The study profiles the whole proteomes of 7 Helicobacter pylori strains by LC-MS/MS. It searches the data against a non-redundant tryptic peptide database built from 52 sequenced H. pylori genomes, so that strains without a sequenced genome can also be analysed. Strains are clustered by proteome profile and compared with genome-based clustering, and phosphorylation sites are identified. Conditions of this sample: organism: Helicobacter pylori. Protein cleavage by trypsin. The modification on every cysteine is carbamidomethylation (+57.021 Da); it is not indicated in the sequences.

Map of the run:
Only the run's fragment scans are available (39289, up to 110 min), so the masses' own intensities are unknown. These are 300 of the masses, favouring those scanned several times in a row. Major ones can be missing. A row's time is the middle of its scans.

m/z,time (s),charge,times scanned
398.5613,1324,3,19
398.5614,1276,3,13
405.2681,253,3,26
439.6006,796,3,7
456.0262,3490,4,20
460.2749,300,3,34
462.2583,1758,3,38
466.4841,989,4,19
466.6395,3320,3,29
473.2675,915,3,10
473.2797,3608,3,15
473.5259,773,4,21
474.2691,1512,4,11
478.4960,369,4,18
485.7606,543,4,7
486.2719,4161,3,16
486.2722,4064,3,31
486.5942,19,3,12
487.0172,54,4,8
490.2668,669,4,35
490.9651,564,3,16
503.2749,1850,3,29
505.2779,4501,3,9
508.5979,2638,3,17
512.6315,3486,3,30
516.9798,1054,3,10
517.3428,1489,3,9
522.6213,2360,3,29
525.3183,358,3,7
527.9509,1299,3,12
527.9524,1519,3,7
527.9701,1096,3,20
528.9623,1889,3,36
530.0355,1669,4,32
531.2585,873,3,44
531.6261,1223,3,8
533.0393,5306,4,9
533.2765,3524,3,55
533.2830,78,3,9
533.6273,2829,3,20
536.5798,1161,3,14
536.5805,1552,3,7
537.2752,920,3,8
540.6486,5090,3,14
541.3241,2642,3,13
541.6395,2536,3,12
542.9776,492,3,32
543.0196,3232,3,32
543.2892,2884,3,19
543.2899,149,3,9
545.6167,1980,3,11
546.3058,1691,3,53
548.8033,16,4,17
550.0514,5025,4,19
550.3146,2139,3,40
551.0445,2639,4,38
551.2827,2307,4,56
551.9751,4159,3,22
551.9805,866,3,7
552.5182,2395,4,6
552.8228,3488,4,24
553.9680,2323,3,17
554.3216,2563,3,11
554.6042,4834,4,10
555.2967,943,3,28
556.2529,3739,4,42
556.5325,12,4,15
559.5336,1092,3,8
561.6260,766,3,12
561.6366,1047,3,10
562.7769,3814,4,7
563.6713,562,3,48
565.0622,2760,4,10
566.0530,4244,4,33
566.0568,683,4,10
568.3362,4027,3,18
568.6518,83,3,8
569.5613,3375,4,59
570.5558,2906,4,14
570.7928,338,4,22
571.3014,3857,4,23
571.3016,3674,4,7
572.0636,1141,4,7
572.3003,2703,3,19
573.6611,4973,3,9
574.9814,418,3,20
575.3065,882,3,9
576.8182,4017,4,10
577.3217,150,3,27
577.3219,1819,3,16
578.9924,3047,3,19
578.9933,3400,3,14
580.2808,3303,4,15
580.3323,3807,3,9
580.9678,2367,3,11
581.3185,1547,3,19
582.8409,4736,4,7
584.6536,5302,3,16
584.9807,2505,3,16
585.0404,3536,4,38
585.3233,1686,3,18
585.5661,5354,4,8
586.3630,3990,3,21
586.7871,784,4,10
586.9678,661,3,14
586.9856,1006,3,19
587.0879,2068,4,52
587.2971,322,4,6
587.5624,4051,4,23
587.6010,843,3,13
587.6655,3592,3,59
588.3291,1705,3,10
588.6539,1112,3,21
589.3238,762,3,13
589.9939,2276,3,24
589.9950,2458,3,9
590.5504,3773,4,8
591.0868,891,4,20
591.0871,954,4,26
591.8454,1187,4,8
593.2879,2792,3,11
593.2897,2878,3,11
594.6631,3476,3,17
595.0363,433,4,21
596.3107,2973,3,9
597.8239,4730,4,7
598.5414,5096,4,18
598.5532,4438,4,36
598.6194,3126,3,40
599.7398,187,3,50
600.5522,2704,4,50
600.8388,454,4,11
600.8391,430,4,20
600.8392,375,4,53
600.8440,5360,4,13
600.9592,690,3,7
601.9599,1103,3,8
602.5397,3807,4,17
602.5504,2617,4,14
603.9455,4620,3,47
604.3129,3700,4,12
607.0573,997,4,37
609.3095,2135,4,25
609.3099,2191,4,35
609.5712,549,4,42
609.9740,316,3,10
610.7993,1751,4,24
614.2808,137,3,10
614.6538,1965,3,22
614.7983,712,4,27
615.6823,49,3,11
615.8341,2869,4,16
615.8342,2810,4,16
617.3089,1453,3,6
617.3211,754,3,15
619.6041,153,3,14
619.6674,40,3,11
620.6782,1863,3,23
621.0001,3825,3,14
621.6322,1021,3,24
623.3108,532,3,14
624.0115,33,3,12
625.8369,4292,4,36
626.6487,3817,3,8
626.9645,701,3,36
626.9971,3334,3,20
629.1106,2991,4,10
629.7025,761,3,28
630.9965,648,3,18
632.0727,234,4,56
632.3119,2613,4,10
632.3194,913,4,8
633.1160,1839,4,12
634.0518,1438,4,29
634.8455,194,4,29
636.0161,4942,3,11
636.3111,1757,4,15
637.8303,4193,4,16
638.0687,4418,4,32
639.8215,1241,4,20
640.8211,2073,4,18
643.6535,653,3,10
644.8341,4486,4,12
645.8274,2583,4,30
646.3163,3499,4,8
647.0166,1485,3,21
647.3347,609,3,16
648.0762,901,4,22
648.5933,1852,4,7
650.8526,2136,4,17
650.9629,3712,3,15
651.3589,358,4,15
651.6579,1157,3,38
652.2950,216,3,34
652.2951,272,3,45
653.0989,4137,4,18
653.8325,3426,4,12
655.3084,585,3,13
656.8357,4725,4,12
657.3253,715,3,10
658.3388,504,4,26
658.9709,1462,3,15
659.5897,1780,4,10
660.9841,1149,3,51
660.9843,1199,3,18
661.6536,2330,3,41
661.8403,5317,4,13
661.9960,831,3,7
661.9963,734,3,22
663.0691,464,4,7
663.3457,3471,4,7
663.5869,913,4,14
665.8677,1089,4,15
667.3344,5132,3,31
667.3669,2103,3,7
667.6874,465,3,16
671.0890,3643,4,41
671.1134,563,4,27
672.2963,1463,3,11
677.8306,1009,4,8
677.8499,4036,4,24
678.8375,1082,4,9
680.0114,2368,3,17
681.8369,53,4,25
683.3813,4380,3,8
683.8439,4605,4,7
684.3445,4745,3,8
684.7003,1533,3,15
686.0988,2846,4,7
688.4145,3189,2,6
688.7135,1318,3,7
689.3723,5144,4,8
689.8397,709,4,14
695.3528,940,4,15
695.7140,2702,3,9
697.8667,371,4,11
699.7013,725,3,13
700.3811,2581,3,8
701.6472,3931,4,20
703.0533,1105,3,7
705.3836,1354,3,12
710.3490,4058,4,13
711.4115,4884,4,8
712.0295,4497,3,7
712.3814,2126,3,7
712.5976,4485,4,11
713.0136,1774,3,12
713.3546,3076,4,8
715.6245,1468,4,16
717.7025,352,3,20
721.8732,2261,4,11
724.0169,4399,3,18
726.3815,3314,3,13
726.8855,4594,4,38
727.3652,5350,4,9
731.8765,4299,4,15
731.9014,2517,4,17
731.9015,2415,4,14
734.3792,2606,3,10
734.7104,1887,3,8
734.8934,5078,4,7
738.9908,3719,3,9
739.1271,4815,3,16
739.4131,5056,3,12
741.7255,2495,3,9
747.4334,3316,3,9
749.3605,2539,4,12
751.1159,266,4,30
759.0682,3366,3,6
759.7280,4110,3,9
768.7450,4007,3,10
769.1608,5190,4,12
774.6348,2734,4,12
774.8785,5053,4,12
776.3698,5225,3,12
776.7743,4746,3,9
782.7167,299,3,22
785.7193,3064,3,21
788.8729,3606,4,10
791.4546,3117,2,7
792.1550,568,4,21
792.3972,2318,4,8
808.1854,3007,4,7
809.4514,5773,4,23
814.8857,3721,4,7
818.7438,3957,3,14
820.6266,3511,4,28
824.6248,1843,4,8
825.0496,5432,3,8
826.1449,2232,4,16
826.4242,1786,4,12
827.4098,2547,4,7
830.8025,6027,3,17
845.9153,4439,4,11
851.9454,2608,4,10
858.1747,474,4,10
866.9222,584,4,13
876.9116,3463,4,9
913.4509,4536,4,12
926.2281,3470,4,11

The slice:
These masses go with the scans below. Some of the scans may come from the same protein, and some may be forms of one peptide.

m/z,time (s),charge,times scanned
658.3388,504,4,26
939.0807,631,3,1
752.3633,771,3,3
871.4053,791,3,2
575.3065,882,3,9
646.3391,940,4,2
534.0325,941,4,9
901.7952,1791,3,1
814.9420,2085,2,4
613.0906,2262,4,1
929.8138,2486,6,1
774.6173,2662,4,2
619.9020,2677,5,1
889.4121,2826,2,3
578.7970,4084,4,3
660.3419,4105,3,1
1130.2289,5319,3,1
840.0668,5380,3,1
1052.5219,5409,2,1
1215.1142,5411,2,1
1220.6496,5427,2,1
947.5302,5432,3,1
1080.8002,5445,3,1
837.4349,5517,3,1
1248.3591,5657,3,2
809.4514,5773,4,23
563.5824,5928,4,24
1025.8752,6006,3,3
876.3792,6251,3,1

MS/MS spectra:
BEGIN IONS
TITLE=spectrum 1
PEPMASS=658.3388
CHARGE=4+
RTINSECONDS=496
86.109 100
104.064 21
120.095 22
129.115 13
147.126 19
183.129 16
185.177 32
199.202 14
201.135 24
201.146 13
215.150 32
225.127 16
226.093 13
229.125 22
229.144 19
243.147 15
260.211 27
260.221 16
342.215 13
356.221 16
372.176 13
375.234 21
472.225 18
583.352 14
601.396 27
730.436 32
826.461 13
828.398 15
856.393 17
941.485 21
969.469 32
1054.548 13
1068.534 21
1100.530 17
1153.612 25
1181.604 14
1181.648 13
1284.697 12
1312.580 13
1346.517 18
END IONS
Candidate: VIDENIRPMLMMDGGDLEILDIK
P(correct): 60%
Other possibilities: none close
Source protein: Nitrogen fixation protein NifU (C2842_01155, A0AAC8MZG5), if the peptide is right
Fragment assignments:
mz,ion
375.234,y3 +DIK
601.396,y5 +IL
730.436,y6 +E
1068.534,b9
1181.648,b10 +L
828.398,b15-NH3++
356.221,internal LEI
129.115,imm(R)

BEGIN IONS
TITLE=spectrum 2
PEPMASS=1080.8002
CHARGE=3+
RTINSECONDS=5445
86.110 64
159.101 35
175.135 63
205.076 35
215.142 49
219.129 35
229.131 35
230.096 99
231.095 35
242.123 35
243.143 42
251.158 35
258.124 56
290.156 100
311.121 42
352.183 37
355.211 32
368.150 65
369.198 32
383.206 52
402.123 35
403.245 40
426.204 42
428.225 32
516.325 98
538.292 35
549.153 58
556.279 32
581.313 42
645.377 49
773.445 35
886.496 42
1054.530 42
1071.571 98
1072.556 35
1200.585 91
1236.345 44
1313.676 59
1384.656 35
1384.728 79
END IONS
Candidate: YM(ox)GACDGCM(ox)SATTGTLFAIENALQELLDR
P(correct): 90%
Other possibilities: none close
Source protein: Nitrogen fixation protein NifU (C2842_01155, A0AAC8MZG5)
Fragment assignments:
mz,ion
290.156,y2 +DR
403.245,y3 +L
516.325,y4 +L
645.377,y5 +E
773.445,y6 +Q
886.496,y7 +L
1071.571,y9 +NA
1200.585,y10 +E
1313.676,y11 +I
1384.728,y12 +A
1236.345,b11
1054.530,y9-NH3
1072.556,y9 isotope

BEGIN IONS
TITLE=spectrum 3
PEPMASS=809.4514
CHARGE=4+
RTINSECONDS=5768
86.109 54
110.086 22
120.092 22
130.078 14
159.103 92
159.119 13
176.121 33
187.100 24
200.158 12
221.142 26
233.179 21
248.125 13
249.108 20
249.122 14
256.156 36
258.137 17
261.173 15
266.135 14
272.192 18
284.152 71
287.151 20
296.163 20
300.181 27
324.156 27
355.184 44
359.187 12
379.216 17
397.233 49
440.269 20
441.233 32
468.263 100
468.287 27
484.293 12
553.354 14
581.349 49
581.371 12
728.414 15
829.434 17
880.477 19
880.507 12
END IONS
Candidate: FTPWLAIIEGILTAWIPAWLLFIQHWV
P(correct): 60%
Other possibilities: none close
Source protein: Acid-activated urea channel (ureI, Q09068), if the peptide is right
Fragment assignments:
mz,ion
441.233,y3 +HWV
249.122,b2 +FT
829.434,b7

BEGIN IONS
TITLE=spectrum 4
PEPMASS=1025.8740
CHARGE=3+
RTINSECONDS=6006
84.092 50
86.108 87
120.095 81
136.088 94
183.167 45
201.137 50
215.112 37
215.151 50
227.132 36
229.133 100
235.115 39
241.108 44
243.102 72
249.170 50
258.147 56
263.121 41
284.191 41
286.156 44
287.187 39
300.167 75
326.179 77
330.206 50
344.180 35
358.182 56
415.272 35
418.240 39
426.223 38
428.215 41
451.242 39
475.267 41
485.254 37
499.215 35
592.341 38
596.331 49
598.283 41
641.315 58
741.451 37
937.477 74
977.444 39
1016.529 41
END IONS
Candidate: no confident match

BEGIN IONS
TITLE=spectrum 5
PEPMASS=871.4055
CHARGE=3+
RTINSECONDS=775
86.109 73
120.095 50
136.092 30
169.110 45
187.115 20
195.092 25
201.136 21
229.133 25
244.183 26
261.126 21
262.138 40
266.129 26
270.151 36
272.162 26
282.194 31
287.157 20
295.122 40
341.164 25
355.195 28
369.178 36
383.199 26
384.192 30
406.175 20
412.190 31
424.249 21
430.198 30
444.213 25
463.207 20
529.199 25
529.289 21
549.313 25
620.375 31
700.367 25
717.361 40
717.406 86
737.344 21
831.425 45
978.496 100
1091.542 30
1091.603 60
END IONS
Candidate: GSQSFM(ox)FGYGAGTDVLFNPAIFNR
P(correct): 90%
Other possibilities: none close
Source protein: Uncharacterized protein (BIZ48_00040, A0A086RS75)
Fragment assignments:
mz,ion
549.313,y4
620.375,y5 +A
717.406,y6 +P
831.425,y7 +N
978.496,y8 +F
1091.603,y9 +L
700.367,y6-NH3

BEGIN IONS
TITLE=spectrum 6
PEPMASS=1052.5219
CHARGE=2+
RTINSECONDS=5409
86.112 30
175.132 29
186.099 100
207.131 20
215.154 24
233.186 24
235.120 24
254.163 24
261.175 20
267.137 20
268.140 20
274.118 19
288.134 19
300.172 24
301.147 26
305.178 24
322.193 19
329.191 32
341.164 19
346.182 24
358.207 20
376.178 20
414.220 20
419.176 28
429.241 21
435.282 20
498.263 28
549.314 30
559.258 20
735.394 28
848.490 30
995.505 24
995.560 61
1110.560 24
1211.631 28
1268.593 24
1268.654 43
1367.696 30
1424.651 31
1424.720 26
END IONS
Candidate: ANIFAYGVGTDFLWNLFR
P(correct): 99%
Other possibilities: none close
Source protein: Outer membrane protein (BIZ48_06985, A0A1Q9JC72)
Fragment assignments:
mz,ion
322.193,y2 +FR
435.282,y3 +L
549.314,y4 +N
735.394,y5 +W
848.490,y6 +L
995.560,y7 +F
1110.560,y8 +D
1211.631,y9 +T
1268.654,y10 +G
1367.696,y11 +V
1424.720,y12 +G
414.220,internal LWN

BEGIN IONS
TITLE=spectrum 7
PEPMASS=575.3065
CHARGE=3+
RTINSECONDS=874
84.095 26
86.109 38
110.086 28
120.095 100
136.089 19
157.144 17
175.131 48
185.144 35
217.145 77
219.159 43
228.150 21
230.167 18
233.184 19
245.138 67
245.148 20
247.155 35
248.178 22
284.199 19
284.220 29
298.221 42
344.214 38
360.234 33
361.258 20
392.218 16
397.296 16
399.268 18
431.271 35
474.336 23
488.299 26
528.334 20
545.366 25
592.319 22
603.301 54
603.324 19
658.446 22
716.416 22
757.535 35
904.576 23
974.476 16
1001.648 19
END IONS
Candidate: VFLNYLEELDALER
P(correct): 45%
Other possibilities: VFINYLEELDALER (45%)
I/L variants: identical fragment masses.
Source protein: Sodium:calcium antiporter (C2842_02805, A0AAC8SAQ3)
Fragment assignments, assuming the first:
mz,ion
488.299,y4
603.301,y5 +D
716.416,y6 +L
974.476,y8 +EE
247.155,b2 +VF
360.234,b3 +L
219.159,a2

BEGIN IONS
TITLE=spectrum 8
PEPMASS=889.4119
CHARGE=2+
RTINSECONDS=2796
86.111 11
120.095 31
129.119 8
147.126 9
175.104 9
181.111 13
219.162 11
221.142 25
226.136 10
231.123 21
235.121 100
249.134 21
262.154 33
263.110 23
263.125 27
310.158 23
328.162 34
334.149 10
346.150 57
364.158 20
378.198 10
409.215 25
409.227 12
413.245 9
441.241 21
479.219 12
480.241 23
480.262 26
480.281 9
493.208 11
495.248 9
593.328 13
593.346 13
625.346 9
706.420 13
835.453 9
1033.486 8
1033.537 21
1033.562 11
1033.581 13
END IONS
Candidate: no confident match

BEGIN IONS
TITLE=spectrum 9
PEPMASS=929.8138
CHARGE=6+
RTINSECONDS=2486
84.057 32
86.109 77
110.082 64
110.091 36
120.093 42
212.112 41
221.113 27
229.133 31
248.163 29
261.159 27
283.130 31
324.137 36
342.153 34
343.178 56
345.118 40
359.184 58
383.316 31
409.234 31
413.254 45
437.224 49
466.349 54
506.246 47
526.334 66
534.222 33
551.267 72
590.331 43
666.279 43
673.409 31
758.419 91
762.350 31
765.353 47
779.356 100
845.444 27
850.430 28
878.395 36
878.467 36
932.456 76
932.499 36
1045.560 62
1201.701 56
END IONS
Candidate: no confident match

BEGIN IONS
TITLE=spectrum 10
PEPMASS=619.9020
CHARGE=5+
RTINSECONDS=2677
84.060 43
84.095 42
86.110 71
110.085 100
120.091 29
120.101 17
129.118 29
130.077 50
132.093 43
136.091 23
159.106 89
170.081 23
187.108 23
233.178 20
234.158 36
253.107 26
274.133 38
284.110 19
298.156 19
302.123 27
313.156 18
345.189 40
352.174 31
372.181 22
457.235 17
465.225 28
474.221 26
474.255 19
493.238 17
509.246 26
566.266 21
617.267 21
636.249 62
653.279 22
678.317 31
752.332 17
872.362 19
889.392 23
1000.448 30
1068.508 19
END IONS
Candidate: WDVHDVHQILEEYHFIGLADWEESK
P(correct): 90%
Other possibilities: none close
Source protein: Pyruvate kinase (RGC53_04465, A0AAW8XEB6)
Fragment assignments:
mz,ion
678.317,y5
302.123,b2 +WD
653.279,b5 +VHD
752.332,b6 +V
889.392,b7 +H
509.246,b8++ +Q
345.189,y3-H2O
474.221,y4-H2O
284.110,b2-H2O
1000.448,b8-NH3
274.133,a2
372.181,internal LEE

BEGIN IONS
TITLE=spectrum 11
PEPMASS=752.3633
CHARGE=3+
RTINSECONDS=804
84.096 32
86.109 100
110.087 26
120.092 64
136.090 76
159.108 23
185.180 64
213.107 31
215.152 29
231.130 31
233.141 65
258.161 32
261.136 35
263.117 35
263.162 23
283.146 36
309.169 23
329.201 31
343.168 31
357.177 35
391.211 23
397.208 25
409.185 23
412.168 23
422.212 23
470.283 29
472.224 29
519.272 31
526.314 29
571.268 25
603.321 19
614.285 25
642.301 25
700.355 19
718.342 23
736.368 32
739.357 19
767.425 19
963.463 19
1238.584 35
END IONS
Candidate: no peptide assigned

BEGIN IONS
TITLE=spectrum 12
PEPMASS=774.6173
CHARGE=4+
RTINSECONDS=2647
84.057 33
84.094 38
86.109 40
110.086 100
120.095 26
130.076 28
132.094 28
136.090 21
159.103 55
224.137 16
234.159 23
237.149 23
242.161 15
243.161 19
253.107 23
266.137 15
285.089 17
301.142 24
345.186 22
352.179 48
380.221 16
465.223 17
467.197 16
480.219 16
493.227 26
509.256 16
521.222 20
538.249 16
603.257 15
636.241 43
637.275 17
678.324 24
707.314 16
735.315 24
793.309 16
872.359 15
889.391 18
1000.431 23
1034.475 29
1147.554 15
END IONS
Candidate: WDVHDVHQILEEYHFIGLADWEESK
P(correct): 90%
Other possibilities: none close
Source protein: Pyruvate kinase (RGC53_04465, A0AAW8XEB6)
Fragment assignments:
mz,ion
678.324,y5
793.309,y6 +D
1034.475,y9 +GLA
1147.554,y10 +I
538.249,b4
889.391,b7 +DVH
345.186,y3-H2O
480.219,y8-H2O++
1000.431,b8-NH3

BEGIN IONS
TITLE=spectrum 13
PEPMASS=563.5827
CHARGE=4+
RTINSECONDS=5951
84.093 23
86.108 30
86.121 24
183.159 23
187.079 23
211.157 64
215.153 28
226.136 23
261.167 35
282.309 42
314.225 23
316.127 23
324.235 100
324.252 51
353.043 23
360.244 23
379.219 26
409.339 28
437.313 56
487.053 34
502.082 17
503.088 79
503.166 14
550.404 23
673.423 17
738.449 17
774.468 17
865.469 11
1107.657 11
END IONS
Candidate: unassigned

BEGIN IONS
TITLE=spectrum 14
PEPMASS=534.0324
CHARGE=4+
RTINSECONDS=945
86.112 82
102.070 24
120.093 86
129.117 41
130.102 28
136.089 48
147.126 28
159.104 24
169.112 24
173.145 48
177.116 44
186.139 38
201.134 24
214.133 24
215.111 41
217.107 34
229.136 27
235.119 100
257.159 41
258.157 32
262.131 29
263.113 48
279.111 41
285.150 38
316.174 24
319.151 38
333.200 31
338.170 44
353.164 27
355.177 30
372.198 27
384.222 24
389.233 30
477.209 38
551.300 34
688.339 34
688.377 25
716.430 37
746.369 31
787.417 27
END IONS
Candidate: unknown

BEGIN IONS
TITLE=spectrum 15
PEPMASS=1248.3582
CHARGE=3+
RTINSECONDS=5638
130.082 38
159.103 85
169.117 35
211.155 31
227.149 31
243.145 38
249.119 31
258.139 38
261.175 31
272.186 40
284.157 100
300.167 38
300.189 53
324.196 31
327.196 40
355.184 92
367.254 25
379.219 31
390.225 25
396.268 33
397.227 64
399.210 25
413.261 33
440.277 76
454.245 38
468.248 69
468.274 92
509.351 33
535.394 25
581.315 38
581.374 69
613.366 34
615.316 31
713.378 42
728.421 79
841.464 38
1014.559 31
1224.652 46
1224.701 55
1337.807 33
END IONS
Candidate: IPLGKFTPWLAIIEGILTAWIPAWLLFIQHWV
P(correct): 60%
Other possibilities: none close
Source protein: Acid-activated urea channel (ureI, Q09068), if the peptide is right
Fragment assignments:
mz,ion
509.351,b5
1224.701,b11
1337.807,b12 +I
1224.652,y9-NH3

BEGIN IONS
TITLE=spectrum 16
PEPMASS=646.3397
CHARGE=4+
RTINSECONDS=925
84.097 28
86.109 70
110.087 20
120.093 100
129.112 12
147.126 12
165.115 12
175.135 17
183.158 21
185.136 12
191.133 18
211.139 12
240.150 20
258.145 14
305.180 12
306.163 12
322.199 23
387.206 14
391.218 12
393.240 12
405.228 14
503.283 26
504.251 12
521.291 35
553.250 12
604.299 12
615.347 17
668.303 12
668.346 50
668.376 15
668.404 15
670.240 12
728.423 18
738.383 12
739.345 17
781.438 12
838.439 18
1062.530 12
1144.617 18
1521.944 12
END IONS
Candidate: KEFPLILSSEHANMFGIFQAFR
P(correct): 99%
Other possibilities: none close
Source protein: Arginase (rocF, A0A7K1NZK5)
Fragment assignments:
mz,ion
322.199,y2 +FR
393.240,y3 +A
521.291,y4 +Q
668.346,y5 +F
781.438,y6 +I
391.218,y6++
838.439,y7 +G
258.145,b2 +KE
405.228,b3 +F
615.347,b5 +PL
728.423,b6 +I
1144.617,b10
504.251,y4-NH3
387.206,b3-H2O
129.112,imm(R)

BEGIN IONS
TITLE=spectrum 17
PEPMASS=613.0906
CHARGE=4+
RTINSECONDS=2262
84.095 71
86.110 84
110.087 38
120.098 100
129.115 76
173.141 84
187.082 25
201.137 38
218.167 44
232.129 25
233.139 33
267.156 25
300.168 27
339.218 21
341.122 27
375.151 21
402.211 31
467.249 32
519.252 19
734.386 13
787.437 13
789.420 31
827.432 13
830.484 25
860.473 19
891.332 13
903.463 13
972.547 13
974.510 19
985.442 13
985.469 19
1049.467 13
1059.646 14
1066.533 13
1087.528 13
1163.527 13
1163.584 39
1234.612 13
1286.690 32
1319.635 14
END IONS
Candidate: unidentified

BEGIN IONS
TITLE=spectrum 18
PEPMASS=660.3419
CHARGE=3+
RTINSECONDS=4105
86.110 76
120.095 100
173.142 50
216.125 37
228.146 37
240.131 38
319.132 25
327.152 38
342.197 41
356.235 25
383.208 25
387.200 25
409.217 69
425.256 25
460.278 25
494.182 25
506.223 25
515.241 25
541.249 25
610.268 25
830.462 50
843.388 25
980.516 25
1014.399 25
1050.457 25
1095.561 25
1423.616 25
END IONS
Candidate: unidentified

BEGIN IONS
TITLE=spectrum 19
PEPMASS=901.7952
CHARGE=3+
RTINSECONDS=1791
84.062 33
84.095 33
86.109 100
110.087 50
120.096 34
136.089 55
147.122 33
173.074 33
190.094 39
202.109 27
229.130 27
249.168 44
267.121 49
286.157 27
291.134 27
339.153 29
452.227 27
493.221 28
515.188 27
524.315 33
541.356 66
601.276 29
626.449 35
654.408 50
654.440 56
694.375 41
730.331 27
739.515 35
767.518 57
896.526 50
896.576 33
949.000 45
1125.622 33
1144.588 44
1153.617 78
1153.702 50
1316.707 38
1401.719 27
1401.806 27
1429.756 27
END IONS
Candidate: RLSALLLEQEYLEHSNLYDLLNG
P(correct): 90%
Other possibilities: none close
Source protein: ATP-dependent metallopeptidase FtsH/Yme1/Tma family protein (EC574_00480, A0A438ZPZ5)
Fragment assignments:
mz,ion
694.375,y12++
541.356,b5
654.440,b6 +L
767.518,b7 +L
896.576,b8 +E
1153.617,b10 +QE
1316.707,b11 +Y
1429.756,b12 +L
949.000,b16++
1144.588,b19++ +LYD
524.315,b5-NH3
739.515,a7
1401.806,a12
452.227,internal HSNL

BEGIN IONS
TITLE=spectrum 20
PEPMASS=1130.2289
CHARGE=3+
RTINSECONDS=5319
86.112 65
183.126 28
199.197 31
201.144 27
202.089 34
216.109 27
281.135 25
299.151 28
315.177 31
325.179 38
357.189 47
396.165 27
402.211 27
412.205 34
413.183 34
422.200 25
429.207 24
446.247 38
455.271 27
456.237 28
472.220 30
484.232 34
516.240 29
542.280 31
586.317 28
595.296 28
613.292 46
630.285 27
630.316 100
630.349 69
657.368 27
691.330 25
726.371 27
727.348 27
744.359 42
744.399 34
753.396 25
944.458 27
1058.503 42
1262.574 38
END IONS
Candidate: LLSNTQSAFDQGIALSSNIISAVNSLNPSNNAK
P(correct): 90%
Other possibilities: none close
Source protein: a variant or close relative of Outer membrane protein (BIZ48_06985, A0A1Q9JC72)
Fragment assignments:
mz,ion
446.247,y4
630.316,y6 +PS
744.359,y7 +N
944.458,y9 +SL
1058.503,y10 +N
657.368,b6
744.399,b7 +S
1262.574,b12
315.177,y3-NH3
429.207,y4-NH3
516.240,y5-NH3
613.292,y6-NH3
726.371,b7-H2O
727.348,b7-NH3

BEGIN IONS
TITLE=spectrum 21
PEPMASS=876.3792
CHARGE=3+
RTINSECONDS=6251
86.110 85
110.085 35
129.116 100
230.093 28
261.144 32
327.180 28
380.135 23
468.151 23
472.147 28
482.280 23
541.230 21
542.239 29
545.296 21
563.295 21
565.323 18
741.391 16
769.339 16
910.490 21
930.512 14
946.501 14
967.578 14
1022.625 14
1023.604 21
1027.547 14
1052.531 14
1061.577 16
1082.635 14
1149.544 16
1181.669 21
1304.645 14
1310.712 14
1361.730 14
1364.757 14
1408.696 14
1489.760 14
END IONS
Candidate: no reliable match

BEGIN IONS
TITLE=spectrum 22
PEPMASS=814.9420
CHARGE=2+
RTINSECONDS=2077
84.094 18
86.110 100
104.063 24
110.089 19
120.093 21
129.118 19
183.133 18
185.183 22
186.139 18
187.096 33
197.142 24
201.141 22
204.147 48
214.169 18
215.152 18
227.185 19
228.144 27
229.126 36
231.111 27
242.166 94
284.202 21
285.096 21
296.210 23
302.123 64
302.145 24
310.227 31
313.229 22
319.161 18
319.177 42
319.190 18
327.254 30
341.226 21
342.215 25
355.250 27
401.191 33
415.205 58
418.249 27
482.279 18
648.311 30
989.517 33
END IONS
Candidate: no confident match

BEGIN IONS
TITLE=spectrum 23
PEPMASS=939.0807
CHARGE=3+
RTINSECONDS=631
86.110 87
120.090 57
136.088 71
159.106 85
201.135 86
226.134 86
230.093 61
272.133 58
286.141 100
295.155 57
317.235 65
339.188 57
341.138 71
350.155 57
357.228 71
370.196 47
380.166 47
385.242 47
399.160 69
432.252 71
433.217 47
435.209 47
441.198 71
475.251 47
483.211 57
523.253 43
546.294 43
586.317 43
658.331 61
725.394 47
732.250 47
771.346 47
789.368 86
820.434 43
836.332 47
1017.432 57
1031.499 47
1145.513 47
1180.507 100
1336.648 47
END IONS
Candidate: unknown

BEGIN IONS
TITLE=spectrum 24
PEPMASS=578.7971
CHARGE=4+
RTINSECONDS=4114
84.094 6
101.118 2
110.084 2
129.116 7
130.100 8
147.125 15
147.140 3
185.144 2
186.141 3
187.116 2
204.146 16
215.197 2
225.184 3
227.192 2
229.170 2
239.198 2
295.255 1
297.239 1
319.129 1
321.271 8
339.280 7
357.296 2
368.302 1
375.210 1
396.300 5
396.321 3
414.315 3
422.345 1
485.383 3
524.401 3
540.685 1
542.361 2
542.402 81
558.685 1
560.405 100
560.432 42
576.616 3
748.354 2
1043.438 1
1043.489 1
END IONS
Candidate: FAPLLLM(ox)NLYEYIGNGKDPK
P(correct): 45%
Other possibilities: QALSQEEIQNKVGFM(ox)EFVAK (20%)
The evidence is split between these peptides.
Source protein: Uncharacterized protein (HK440_03765, A0AAE7ANJ5), if the peptide is right
Fragment assignments, assuming the first: none

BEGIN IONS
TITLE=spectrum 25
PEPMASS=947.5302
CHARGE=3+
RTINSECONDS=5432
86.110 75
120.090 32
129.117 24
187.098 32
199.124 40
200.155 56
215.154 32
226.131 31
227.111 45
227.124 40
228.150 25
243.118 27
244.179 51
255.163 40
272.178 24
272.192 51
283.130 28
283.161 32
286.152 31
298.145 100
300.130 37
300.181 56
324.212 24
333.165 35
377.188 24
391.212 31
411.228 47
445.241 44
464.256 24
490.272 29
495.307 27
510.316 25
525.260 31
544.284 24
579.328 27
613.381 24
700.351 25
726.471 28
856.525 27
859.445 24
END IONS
Candidate: WLLNQGFLPEAIVNYLITIGNKVPK
P(correct): 60%
Other possibilities: none close
Source protein: Glutamate--tRNA ligase (gltX, A0AAE7DTW0), if the peptide is right
Fragment assignments:
mz,ion
856.525,y8
300.181,b2 +WL
859.445,b7
272.178,a2

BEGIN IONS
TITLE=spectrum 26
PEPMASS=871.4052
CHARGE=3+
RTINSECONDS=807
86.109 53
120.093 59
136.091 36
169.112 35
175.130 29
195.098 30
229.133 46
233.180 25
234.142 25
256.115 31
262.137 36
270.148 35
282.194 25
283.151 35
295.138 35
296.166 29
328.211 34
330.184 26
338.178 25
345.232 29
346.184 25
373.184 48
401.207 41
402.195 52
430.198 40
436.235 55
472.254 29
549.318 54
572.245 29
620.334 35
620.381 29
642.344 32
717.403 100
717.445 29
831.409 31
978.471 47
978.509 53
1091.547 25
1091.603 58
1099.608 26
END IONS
The same precursor as scan 5. Shared peaks include scan 5's y4, y6, y8 and y9.
Candidate: GSQSFM(ox)FGYGAGTDVLFNPAIFNR
P(correct): 90%
Other possibilities: none close
Source protein: Uncharacterized protein (BIZ48_00040, A0A086RS75)
Fragment assignments:
mz,ion
436.235,y3 +FNR
549.318,y4 +I
620.334,y5 +A
717.403,y6 +P
978.509,y8 +FN
1091.603,y9 +L
472.254,internal LFNP

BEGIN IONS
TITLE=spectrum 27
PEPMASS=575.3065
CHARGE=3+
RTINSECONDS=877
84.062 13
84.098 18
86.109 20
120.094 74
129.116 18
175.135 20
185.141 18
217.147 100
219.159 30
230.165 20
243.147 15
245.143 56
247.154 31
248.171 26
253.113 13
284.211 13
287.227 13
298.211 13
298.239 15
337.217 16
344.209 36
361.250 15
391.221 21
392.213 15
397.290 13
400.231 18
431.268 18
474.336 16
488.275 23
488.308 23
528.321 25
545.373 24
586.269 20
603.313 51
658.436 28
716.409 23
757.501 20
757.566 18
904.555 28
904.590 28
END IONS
Candidate: VFLNYLEELDALER
P(correct): 45%
Other possibilities: VFINYLEELDALER (45%)
I/L variants: identical fragment masses.
Source protein: Sodium:calcium antiporter (C2842_02805, A0AAC8SAQ3)
Fragment assignments, assuming the first:
mz,ion
488.275,y4
603.313,y5 +D
716.409,y6 +L
247.154,b2 +VF
400.231,y3-NH3
586.269,y5-NH3
129.116,imm(R)
Probable second peptide in the scan: FPFVIALLTK (2+), giving y3 361.250, y4 474.336, y5 545.373, y8 904.590

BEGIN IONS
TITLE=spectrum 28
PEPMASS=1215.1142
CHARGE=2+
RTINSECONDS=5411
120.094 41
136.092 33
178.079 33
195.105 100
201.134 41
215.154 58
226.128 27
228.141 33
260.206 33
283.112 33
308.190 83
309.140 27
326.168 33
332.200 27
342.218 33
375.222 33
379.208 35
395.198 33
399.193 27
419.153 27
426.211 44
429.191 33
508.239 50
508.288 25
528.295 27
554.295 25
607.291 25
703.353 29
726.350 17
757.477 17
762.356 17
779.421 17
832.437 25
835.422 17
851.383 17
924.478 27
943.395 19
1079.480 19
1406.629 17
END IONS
Candidate: GHLAEVLGFVENIFALETNDLK
P(correct): 90%
Other possibilities: none close
Source protein: Aspartyl/glutamyl-tRNA(Asn/Gln) amidotransferase subunit C (gatC, A0AAE7P6G4)
Fragment assignments:
mz,ion
260.206,y2 +LK
375.222,y3 +D
832.437,y7
379.208,b4
508.239,b5 +E
924.478,b9

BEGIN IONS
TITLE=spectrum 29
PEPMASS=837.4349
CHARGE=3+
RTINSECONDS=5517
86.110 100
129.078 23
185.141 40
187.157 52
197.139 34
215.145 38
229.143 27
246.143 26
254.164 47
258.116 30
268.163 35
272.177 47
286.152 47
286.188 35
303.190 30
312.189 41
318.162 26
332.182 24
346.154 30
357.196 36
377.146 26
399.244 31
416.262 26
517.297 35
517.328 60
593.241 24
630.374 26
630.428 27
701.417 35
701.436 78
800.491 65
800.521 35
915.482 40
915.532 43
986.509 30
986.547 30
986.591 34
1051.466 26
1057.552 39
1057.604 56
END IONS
Candidate: LTLDTFCSMLGTLAADVALTLGAR
P(correct): 90%
Other possibilities: none close
Source protein: Glucokinase (glk, O25731)
Fragment assignments:
mz,ion
416.262,y4
517.297,y5 +T
630.374,y6 +L
701.436,y7 +A
800.491,y8 +V
915.532,y9 +D
986.547,y10 +A
1057.604,y11 +A
215.145,b2 +LT
286.152,y3-NH3
399.244,y4-NH3
1051.466,b9-H2O

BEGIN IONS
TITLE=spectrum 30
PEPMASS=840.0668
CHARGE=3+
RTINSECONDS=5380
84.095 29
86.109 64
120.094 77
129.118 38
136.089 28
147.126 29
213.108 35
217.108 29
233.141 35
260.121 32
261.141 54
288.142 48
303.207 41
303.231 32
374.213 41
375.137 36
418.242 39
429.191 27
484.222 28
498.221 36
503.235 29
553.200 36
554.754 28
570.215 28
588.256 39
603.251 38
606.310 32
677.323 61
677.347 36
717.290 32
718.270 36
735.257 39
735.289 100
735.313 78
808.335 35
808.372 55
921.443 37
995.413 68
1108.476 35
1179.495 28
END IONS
Candidate: FPDSSSNPYLAFSAILMAGMDGVK
P(correct): 90%
Other possibilities: none close
Source protein: a variant or close relative of Glutamine synthetase (glnA, P94845)
Fragment assignments:
mz,ion
303.207,y3 +GVK
418.242,y4 +D
606.310,y6 +GM
677.323,y7 +A
808.372,y8 +M
921.443,y9 +L
735.289,b7
995.413,b9 +PY
1108.476,b10 +L
1179.495,b11 +A
429.191,b4-H2O
603.251,b6-H2O
717.290,b7-H2O
718.270,b7-NH3
375.137,internal AGMD

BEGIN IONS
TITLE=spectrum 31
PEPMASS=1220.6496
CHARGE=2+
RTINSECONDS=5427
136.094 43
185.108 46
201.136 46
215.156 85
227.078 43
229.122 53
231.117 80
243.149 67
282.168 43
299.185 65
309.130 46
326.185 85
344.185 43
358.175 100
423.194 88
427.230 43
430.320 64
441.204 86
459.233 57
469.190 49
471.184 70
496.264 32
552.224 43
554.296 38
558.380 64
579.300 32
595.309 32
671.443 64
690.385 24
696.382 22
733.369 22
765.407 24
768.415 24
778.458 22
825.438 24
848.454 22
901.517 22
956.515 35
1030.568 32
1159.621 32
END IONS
Candidate: LEDITEILGLAIEEETIQGILK
P(correct): 90%
Other possibilities: none close
Source protein: a variant or close relative of Phenylalanine--tRNA ligase beta subunit (pheT, Q9ZKF8)
Fragment assignments:
mz,ion
558.380,y5
671.443,y6 +I
901.517,y8 +ET
1030.568,y9 +E
1159.621,y10 +E
358.175,b3 +LED
554.296,b5-H2O

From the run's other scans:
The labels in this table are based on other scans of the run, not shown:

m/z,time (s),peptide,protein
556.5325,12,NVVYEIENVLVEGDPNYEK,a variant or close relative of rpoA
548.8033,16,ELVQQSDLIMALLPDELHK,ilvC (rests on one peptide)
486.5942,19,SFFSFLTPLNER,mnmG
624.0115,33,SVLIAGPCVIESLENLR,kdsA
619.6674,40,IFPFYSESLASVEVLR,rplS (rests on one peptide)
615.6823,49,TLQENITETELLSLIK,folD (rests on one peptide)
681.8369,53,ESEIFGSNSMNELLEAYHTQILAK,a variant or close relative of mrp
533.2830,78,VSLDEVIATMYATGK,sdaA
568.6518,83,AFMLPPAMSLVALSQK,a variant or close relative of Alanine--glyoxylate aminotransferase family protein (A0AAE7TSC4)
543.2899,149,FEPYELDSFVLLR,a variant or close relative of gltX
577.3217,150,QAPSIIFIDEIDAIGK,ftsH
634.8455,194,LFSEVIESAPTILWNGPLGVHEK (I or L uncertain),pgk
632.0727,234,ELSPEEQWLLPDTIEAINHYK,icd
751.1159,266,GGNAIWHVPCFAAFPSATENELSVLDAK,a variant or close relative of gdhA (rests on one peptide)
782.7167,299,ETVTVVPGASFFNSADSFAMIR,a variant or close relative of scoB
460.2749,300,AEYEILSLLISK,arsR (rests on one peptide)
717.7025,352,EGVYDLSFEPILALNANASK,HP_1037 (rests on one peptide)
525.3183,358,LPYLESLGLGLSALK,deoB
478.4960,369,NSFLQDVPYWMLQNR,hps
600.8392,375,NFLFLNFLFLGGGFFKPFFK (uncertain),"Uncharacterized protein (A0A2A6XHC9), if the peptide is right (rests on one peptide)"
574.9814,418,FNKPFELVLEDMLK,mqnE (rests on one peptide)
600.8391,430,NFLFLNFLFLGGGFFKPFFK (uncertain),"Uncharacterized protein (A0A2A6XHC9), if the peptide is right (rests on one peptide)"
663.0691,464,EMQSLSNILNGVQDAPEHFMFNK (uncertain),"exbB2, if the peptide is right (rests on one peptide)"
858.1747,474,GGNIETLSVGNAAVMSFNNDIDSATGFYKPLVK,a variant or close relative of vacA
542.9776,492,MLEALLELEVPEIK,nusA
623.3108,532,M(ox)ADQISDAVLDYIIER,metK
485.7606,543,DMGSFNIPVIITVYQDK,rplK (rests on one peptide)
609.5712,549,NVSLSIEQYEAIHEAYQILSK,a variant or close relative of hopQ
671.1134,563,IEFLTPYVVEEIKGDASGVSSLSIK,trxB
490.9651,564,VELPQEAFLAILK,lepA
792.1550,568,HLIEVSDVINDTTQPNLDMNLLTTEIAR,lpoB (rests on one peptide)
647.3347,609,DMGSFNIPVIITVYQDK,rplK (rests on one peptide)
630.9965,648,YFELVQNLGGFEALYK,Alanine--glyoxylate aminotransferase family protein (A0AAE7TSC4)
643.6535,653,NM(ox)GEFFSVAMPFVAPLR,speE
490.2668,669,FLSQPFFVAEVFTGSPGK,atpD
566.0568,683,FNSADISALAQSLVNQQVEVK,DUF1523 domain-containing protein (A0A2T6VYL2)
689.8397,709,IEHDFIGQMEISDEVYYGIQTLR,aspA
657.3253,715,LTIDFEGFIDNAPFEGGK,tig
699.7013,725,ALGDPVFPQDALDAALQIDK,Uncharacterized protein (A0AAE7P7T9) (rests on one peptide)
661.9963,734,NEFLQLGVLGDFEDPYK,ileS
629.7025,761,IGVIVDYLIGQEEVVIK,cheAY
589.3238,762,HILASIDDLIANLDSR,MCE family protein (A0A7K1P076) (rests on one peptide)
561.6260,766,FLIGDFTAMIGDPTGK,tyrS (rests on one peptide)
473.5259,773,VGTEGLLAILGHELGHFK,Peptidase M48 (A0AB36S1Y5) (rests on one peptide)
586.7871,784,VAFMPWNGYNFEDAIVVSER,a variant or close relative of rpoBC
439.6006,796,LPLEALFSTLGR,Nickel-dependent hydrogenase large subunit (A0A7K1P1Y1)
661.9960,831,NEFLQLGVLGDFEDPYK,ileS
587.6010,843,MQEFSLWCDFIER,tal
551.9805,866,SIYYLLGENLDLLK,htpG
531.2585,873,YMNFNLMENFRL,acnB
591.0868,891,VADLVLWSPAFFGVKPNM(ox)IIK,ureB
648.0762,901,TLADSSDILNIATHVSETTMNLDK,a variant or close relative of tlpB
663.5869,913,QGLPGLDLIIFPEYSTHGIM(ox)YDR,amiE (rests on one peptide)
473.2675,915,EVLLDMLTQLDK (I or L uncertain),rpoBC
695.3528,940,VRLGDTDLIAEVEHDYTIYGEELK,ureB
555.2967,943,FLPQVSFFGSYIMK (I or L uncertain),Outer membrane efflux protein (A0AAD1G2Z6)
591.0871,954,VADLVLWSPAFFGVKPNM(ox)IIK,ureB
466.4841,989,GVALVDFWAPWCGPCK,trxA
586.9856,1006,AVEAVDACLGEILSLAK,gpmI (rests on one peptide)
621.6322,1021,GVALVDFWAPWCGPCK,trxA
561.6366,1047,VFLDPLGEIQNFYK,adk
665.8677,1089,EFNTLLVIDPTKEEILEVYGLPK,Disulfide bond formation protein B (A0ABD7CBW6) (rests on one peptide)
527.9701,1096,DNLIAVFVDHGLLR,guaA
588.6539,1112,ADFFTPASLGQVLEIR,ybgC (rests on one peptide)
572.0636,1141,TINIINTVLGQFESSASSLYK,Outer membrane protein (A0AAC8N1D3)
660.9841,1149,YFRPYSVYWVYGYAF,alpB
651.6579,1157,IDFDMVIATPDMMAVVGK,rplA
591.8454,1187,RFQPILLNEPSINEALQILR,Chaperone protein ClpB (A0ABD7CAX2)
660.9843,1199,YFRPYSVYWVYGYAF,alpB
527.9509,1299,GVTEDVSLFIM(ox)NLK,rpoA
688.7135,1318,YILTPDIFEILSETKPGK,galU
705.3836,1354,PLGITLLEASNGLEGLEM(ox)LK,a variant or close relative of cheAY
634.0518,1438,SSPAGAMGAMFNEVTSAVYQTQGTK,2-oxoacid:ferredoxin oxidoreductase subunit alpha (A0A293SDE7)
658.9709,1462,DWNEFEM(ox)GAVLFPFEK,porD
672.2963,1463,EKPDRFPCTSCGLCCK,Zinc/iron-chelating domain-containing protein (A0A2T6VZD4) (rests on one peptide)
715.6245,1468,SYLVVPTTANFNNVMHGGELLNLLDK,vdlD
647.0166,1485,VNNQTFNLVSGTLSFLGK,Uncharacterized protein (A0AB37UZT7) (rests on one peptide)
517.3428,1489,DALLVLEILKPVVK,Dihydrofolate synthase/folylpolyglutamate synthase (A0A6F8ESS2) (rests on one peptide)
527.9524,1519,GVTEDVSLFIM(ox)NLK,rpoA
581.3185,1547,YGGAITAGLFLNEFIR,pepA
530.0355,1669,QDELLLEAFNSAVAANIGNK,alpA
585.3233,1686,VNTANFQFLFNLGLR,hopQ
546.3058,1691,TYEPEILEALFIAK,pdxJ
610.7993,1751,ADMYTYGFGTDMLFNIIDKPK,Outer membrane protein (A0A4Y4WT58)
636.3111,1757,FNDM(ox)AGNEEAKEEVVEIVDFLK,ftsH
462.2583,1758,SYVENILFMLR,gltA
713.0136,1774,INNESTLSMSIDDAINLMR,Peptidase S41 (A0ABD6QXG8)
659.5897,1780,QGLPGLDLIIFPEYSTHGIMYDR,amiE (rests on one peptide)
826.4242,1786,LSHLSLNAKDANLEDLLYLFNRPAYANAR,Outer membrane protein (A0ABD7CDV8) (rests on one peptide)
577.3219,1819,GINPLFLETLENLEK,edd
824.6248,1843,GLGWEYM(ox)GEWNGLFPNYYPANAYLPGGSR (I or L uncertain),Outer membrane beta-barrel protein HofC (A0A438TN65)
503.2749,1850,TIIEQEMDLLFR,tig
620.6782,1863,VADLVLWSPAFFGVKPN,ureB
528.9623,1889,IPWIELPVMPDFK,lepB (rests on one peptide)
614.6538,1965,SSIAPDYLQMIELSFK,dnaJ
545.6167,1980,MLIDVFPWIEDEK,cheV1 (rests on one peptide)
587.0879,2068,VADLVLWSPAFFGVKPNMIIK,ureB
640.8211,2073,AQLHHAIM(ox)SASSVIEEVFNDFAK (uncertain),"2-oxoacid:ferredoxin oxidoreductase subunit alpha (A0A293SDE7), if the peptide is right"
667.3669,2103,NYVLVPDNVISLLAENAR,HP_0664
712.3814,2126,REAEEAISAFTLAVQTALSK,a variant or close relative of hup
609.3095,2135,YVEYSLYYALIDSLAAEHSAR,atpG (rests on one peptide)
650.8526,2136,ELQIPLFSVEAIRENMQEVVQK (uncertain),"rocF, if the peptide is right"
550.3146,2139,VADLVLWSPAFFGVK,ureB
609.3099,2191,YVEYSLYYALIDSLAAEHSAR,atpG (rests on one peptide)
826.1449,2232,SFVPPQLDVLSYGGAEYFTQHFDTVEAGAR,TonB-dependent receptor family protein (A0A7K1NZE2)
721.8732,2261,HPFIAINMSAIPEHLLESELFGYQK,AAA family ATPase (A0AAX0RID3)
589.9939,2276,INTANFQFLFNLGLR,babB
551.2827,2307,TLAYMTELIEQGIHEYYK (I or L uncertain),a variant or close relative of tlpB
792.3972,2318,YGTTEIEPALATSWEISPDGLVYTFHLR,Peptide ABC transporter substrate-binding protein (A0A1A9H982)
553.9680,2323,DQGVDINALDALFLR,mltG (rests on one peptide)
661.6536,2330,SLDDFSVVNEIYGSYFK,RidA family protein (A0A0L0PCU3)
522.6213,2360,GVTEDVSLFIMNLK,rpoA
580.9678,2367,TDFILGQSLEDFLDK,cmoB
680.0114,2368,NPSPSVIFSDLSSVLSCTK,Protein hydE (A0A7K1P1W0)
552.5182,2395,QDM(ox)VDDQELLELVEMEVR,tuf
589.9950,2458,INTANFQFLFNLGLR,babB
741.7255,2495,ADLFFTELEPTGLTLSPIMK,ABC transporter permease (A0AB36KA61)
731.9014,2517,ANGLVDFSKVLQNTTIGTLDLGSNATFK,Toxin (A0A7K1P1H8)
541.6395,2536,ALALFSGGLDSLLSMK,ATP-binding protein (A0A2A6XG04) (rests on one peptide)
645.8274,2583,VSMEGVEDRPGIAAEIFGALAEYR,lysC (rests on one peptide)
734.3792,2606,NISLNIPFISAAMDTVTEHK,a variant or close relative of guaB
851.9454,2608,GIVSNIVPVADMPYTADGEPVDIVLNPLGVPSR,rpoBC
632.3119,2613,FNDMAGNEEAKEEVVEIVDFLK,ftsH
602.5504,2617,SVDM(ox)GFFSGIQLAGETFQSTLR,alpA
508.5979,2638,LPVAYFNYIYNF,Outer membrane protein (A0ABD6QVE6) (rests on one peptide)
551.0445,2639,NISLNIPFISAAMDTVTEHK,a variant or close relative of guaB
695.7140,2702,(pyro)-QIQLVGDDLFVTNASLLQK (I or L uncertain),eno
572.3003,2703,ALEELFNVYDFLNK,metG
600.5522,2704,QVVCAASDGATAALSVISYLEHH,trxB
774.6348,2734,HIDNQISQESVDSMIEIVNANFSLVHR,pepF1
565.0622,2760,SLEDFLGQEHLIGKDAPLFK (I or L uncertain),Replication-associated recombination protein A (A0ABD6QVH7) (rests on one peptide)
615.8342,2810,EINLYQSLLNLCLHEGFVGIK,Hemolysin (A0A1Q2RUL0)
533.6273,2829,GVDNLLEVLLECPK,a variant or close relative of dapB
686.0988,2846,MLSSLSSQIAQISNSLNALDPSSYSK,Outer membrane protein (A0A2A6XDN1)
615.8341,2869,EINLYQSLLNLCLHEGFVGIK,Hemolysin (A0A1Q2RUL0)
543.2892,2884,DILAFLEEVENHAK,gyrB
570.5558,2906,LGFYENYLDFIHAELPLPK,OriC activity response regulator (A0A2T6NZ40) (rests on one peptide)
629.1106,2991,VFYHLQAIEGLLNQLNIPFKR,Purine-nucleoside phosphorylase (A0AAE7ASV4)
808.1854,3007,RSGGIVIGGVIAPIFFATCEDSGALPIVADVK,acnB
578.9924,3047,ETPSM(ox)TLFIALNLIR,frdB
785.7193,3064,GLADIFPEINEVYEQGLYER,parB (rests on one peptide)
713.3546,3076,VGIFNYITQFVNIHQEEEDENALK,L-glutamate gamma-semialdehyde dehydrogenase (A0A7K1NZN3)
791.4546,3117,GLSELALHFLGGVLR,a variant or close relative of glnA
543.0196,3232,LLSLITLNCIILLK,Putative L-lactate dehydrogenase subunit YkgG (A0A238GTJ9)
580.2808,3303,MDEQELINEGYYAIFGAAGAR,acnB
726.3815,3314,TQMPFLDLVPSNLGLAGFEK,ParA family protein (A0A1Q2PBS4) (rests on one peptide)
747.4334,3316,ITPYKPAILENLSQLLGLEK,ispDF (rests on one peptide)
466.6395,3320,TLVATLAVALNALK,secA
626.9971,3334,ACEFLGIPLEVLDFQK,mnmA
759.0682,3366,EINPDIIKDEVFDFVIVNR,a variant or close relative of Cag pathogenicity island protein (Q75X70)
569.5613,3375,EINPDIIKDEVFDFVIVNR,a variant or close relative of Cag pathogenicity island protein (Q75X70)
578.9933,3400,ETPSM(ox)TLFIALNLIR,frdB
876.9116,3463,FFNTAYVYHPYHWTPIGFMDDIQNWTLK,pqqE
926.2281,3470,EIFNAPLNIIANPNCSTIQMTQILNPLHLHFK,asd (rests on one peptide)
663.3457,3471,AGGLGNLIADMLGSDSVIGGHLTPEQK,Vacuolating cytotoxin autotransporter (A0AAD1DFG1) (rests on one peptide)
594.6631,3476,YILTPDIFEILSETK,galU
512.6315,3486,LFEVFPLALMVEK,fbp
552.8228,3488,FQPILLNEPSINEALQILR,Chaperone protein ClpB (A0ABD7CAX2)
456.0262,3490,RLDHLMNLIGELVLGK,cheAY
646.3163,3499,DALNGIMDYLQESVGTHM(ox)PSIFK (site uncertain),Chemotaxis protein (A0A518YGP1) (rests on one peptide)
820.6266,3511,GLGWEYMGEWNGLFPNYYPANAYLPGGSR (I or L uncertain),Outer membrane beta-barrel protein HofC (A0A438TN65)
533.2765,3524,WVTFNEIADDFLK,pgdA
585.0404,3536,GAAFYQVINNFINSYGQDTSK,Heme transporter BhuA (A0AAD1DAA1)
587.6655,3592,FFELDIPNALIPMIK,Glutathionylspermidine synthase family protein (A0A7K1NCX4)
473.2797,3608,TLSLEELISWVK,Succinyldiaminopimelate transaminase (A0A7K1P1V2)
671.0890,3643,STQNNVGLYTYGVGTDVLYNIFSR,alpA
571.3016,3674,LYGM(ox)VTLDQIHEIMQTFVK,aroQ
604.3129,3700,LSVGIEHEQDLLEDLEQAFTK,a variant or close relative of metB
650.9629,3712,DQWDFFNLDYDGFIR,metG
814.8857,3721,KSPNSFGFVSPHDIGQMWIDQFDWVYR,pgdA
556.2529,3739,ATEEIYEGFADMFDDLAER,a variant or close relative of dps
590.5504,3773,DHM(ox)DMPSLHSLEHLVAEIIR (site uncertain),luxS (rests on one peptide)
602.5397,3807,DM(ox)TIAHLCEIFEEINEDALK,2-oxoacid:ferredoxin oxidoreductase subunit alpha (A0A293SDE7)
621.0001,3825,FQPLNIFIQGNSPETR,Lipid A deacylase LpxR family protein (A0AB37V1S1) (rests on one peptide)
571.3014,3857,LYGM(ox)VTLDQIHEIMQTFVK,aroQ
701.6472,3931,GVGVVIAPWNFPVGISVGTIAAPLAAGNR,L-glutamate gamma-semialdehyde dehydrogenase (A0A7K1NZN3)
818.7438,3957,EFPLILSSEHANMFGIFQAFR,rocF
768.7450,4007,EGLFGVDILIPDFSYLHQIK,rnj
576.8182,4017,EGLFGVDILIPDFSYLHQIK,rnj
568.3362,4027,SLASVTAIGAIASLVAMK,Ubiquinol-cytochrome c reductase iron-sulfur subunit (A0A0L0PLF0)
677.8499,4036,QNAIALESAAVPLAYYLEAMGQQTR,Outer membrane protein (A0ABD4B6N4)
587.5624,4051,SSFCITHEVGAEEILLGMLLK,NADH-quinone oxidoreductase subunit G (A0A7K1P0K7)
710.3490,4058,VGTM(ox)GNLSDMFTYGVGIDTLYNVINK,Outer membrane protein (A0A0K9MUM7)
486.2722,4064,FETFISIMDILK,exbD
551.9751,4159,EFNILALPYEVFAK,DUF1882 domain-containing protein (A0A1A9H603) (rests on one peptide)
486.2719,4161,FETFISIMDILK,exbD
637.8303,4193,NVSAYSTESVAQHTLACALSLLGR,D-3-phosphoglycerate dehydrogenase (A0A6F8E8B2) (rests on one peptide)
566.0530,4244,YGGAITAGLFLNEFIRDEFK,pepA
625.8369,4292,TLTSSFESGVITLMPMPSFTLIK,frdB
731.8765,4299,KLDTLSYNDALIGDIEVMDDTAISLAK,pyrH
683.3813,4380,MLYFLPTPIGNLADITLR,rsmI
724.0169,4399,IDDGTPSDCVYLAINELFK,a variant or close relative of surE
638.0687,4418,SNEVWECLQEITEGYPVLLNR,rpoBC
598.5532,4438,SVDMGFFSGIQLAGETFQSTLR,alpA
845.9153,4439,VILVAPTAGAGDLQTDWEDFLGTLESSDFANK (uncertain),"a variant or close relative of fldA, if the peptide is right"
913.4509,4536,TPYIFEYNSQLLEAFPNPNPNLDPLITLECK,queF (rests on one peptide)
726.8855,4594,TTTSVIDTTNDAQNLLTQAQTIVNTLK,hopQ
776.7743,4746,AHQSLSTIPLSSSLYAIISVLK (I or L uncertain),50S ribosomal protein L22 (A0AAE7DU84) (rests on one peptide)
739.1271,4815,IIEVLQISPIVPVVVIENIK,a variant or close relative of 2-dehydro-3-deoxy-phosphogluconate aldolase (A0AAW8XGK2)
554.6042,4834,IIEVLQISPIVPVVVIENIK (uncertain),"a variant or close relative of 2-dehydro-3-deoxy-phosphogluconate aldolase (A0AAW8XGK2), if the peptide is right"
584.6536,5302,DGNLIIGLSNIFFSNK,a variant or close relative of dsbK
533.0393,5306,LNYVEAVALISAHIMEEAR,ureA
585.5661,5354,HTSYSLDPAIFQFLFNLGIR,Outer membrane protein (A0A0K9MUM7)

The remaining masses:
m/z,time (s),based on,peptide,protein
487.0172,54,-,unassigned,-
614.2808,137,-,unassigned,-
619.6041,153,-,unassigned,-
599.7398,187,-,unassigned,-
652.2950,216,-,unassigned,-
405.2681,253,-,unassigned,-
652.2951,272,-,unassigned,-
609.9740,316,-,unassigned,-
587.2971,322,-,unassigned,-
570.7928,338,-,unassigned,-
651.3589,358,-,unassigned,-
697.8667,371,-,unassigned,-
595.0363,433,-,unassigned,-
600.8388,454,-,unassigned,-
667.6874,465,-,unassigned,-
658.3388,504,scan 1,VIDENIRPMLMMDGGDLEILDIK (uncertain),"Nitrogen fixation protein NifU (A0AAC8MZG5), if the peptide is right"
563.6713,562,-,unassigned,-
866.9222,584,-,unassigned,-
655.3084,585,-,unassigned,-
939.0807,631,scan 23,unassigned,-
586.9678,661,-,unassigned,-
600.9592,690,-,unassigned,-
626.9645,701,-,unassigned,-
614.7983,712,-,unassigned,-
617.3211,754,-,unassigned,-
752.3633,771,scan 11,unassigned,-
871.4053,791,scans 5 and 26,GSQSFM(ox)FGYGAGTDVLFNPAIFNR,Uncharacterized protein (A0A086RS75)
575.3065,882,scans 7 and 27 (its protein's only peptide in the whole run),VFLNYLEELDALER (I or L uncertain),Sodium:calcium antiporter (A0AAC8SAQ3) (rests on one peptide)
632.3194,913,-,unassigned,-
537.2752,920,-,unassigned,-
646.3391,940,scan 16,KEFPLILSSEHANMFGIFQAFR,rocF
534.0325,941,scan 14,unassigned,-
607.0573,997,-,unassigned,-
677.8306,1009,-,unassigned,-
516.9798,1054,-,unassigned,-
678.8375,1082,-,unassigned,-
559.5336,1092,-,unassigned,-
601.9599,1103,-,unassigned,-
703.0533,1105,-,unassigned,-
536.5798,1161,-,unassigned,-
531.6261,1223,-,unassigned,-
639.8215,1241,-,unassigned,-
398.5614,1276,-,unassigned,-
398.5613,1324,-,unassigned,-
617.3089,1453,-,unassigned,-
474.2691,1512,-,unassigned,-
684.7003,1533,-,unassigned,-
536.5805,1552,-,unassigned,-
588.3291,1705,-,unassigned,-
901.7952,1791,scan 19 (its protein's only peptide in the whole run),RLSALLLEQEYLEHSNLYDLLNG,ATP-dependent metallopeptidase FtsH/Yme1/Tma family protein (A0A438ZPZ5) (rests on one peptide)
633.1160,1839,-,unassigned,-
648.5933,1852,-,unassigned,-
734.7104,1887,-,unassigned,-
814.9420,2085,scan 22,unassigned,-
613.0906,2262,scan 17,unassigned,-
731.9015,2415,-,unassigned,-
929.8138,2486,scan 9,unassigned,-
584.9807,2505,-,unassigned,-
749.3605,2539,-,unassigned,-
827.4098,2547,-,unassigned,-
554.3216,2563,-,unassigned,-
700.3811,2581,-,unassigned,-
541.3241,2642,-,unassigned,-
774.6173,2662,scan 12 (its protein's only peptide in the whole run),WDVHDVHQILEEYHFIGLADWEESK,Pyruvate kinase (A0AAW8XEB6) (rests on one peptide)
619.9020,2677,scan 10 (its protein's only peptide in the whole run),WDVHDVHQILEEYHFIGLADWEESK,Pyruvate kinase (A0AAW8XEB6) (rests on one peptide)
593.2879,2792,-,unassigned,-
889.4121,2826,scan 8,unassigned,-
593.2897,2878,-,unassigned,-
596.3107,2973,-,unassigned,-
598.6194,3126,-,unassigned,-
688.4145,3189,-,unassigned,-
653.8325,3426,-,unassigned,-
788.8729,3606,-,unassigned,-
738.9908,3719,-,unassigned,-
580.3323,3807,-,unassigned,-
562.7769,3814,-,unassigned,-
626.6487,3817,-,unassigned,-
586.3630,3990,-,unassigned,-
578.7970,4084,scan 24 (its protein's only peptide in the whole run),FAPLLLM(ox)NLYEYIGNGKDPK (only a guess),"Uncharacterized protein (A0AAE7ANJ5), if the peptide is right (rests on one peptide)"
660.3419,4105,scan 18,unassigned,-
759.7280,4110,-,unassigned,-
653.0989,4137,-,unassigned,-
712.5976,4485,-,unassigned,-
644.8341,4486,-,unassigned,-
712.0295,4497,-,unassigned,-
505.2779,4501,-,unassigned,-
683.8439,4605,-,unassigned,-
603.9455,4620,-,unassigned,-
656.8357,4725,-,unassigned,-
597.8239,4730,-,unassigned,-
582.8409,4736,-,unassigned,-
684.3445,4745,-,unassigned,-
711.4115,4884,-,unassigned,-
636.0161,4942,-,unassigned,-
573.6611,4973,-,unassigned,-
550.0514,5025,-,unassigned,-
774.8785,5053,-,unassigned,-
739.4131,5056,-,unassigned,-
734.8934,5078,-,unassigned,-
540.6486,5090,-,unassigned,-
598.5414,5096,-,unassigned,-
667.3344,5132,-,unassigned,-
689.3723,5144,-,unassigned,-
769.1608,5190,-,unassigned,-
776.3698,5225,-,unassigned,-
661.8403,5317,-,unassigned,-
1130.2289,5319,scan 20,LLSNTQSAFDQGIALSSNIISAVNSLNPSNNAK,a variant or close relative of Outer membrane protein (A0A1Q9JC72)
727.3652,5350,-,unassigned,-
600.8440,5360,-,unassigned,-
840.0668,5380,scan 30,FPDSSSNPYLAFSAILMAGMDGVK,a variant or close relative of glnA
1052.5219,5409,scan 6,ANIFAYGVGTDFLWNLFR,Outer membrane protein (A0A1Q9JC72)
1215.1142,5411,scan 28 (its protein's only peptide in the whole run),GHLAEVLGFVENIFALETNDLK,gatC (rests on one peptide)
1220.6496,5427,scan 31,LEDITEILGLAIEEETIQGILK,a variant or close relative of pheT
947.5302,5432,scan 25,WLLNQGFLPEAIVNYLITIGNKVPK (uncertain),"gltX, if the peptide is right"
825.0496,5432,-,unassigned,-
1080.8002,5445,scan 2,YM(ox)GACDGCM(ox)SATTGTLFAIENALQELLDR,Nitrogen fixation protein NifU (A0AAC8MZG5)
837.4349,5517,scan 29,LTLDTFCSMLGTLAADVALTLGAR,glk
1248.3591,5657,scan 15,IPLGKFTPWLAIIEGILTAWIPAWLLFIQHWV (uncertain),"ureI, if the peptide is right"
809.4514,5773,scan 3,FTPWLAIIEGILTAWIPAWLLFIQHWV (uncertain),"ureI, if the peptide is right"
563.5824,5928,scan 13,unassigned,-
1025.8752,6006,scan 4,unassigned,-
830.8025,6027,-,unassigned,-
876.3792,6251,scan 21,unassigned,-

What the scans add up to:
- Scans 6 and 20: 2 peptides of Outer membrane protein (BIZ48_06985, A0A1Q9JC72) or of its close relatives.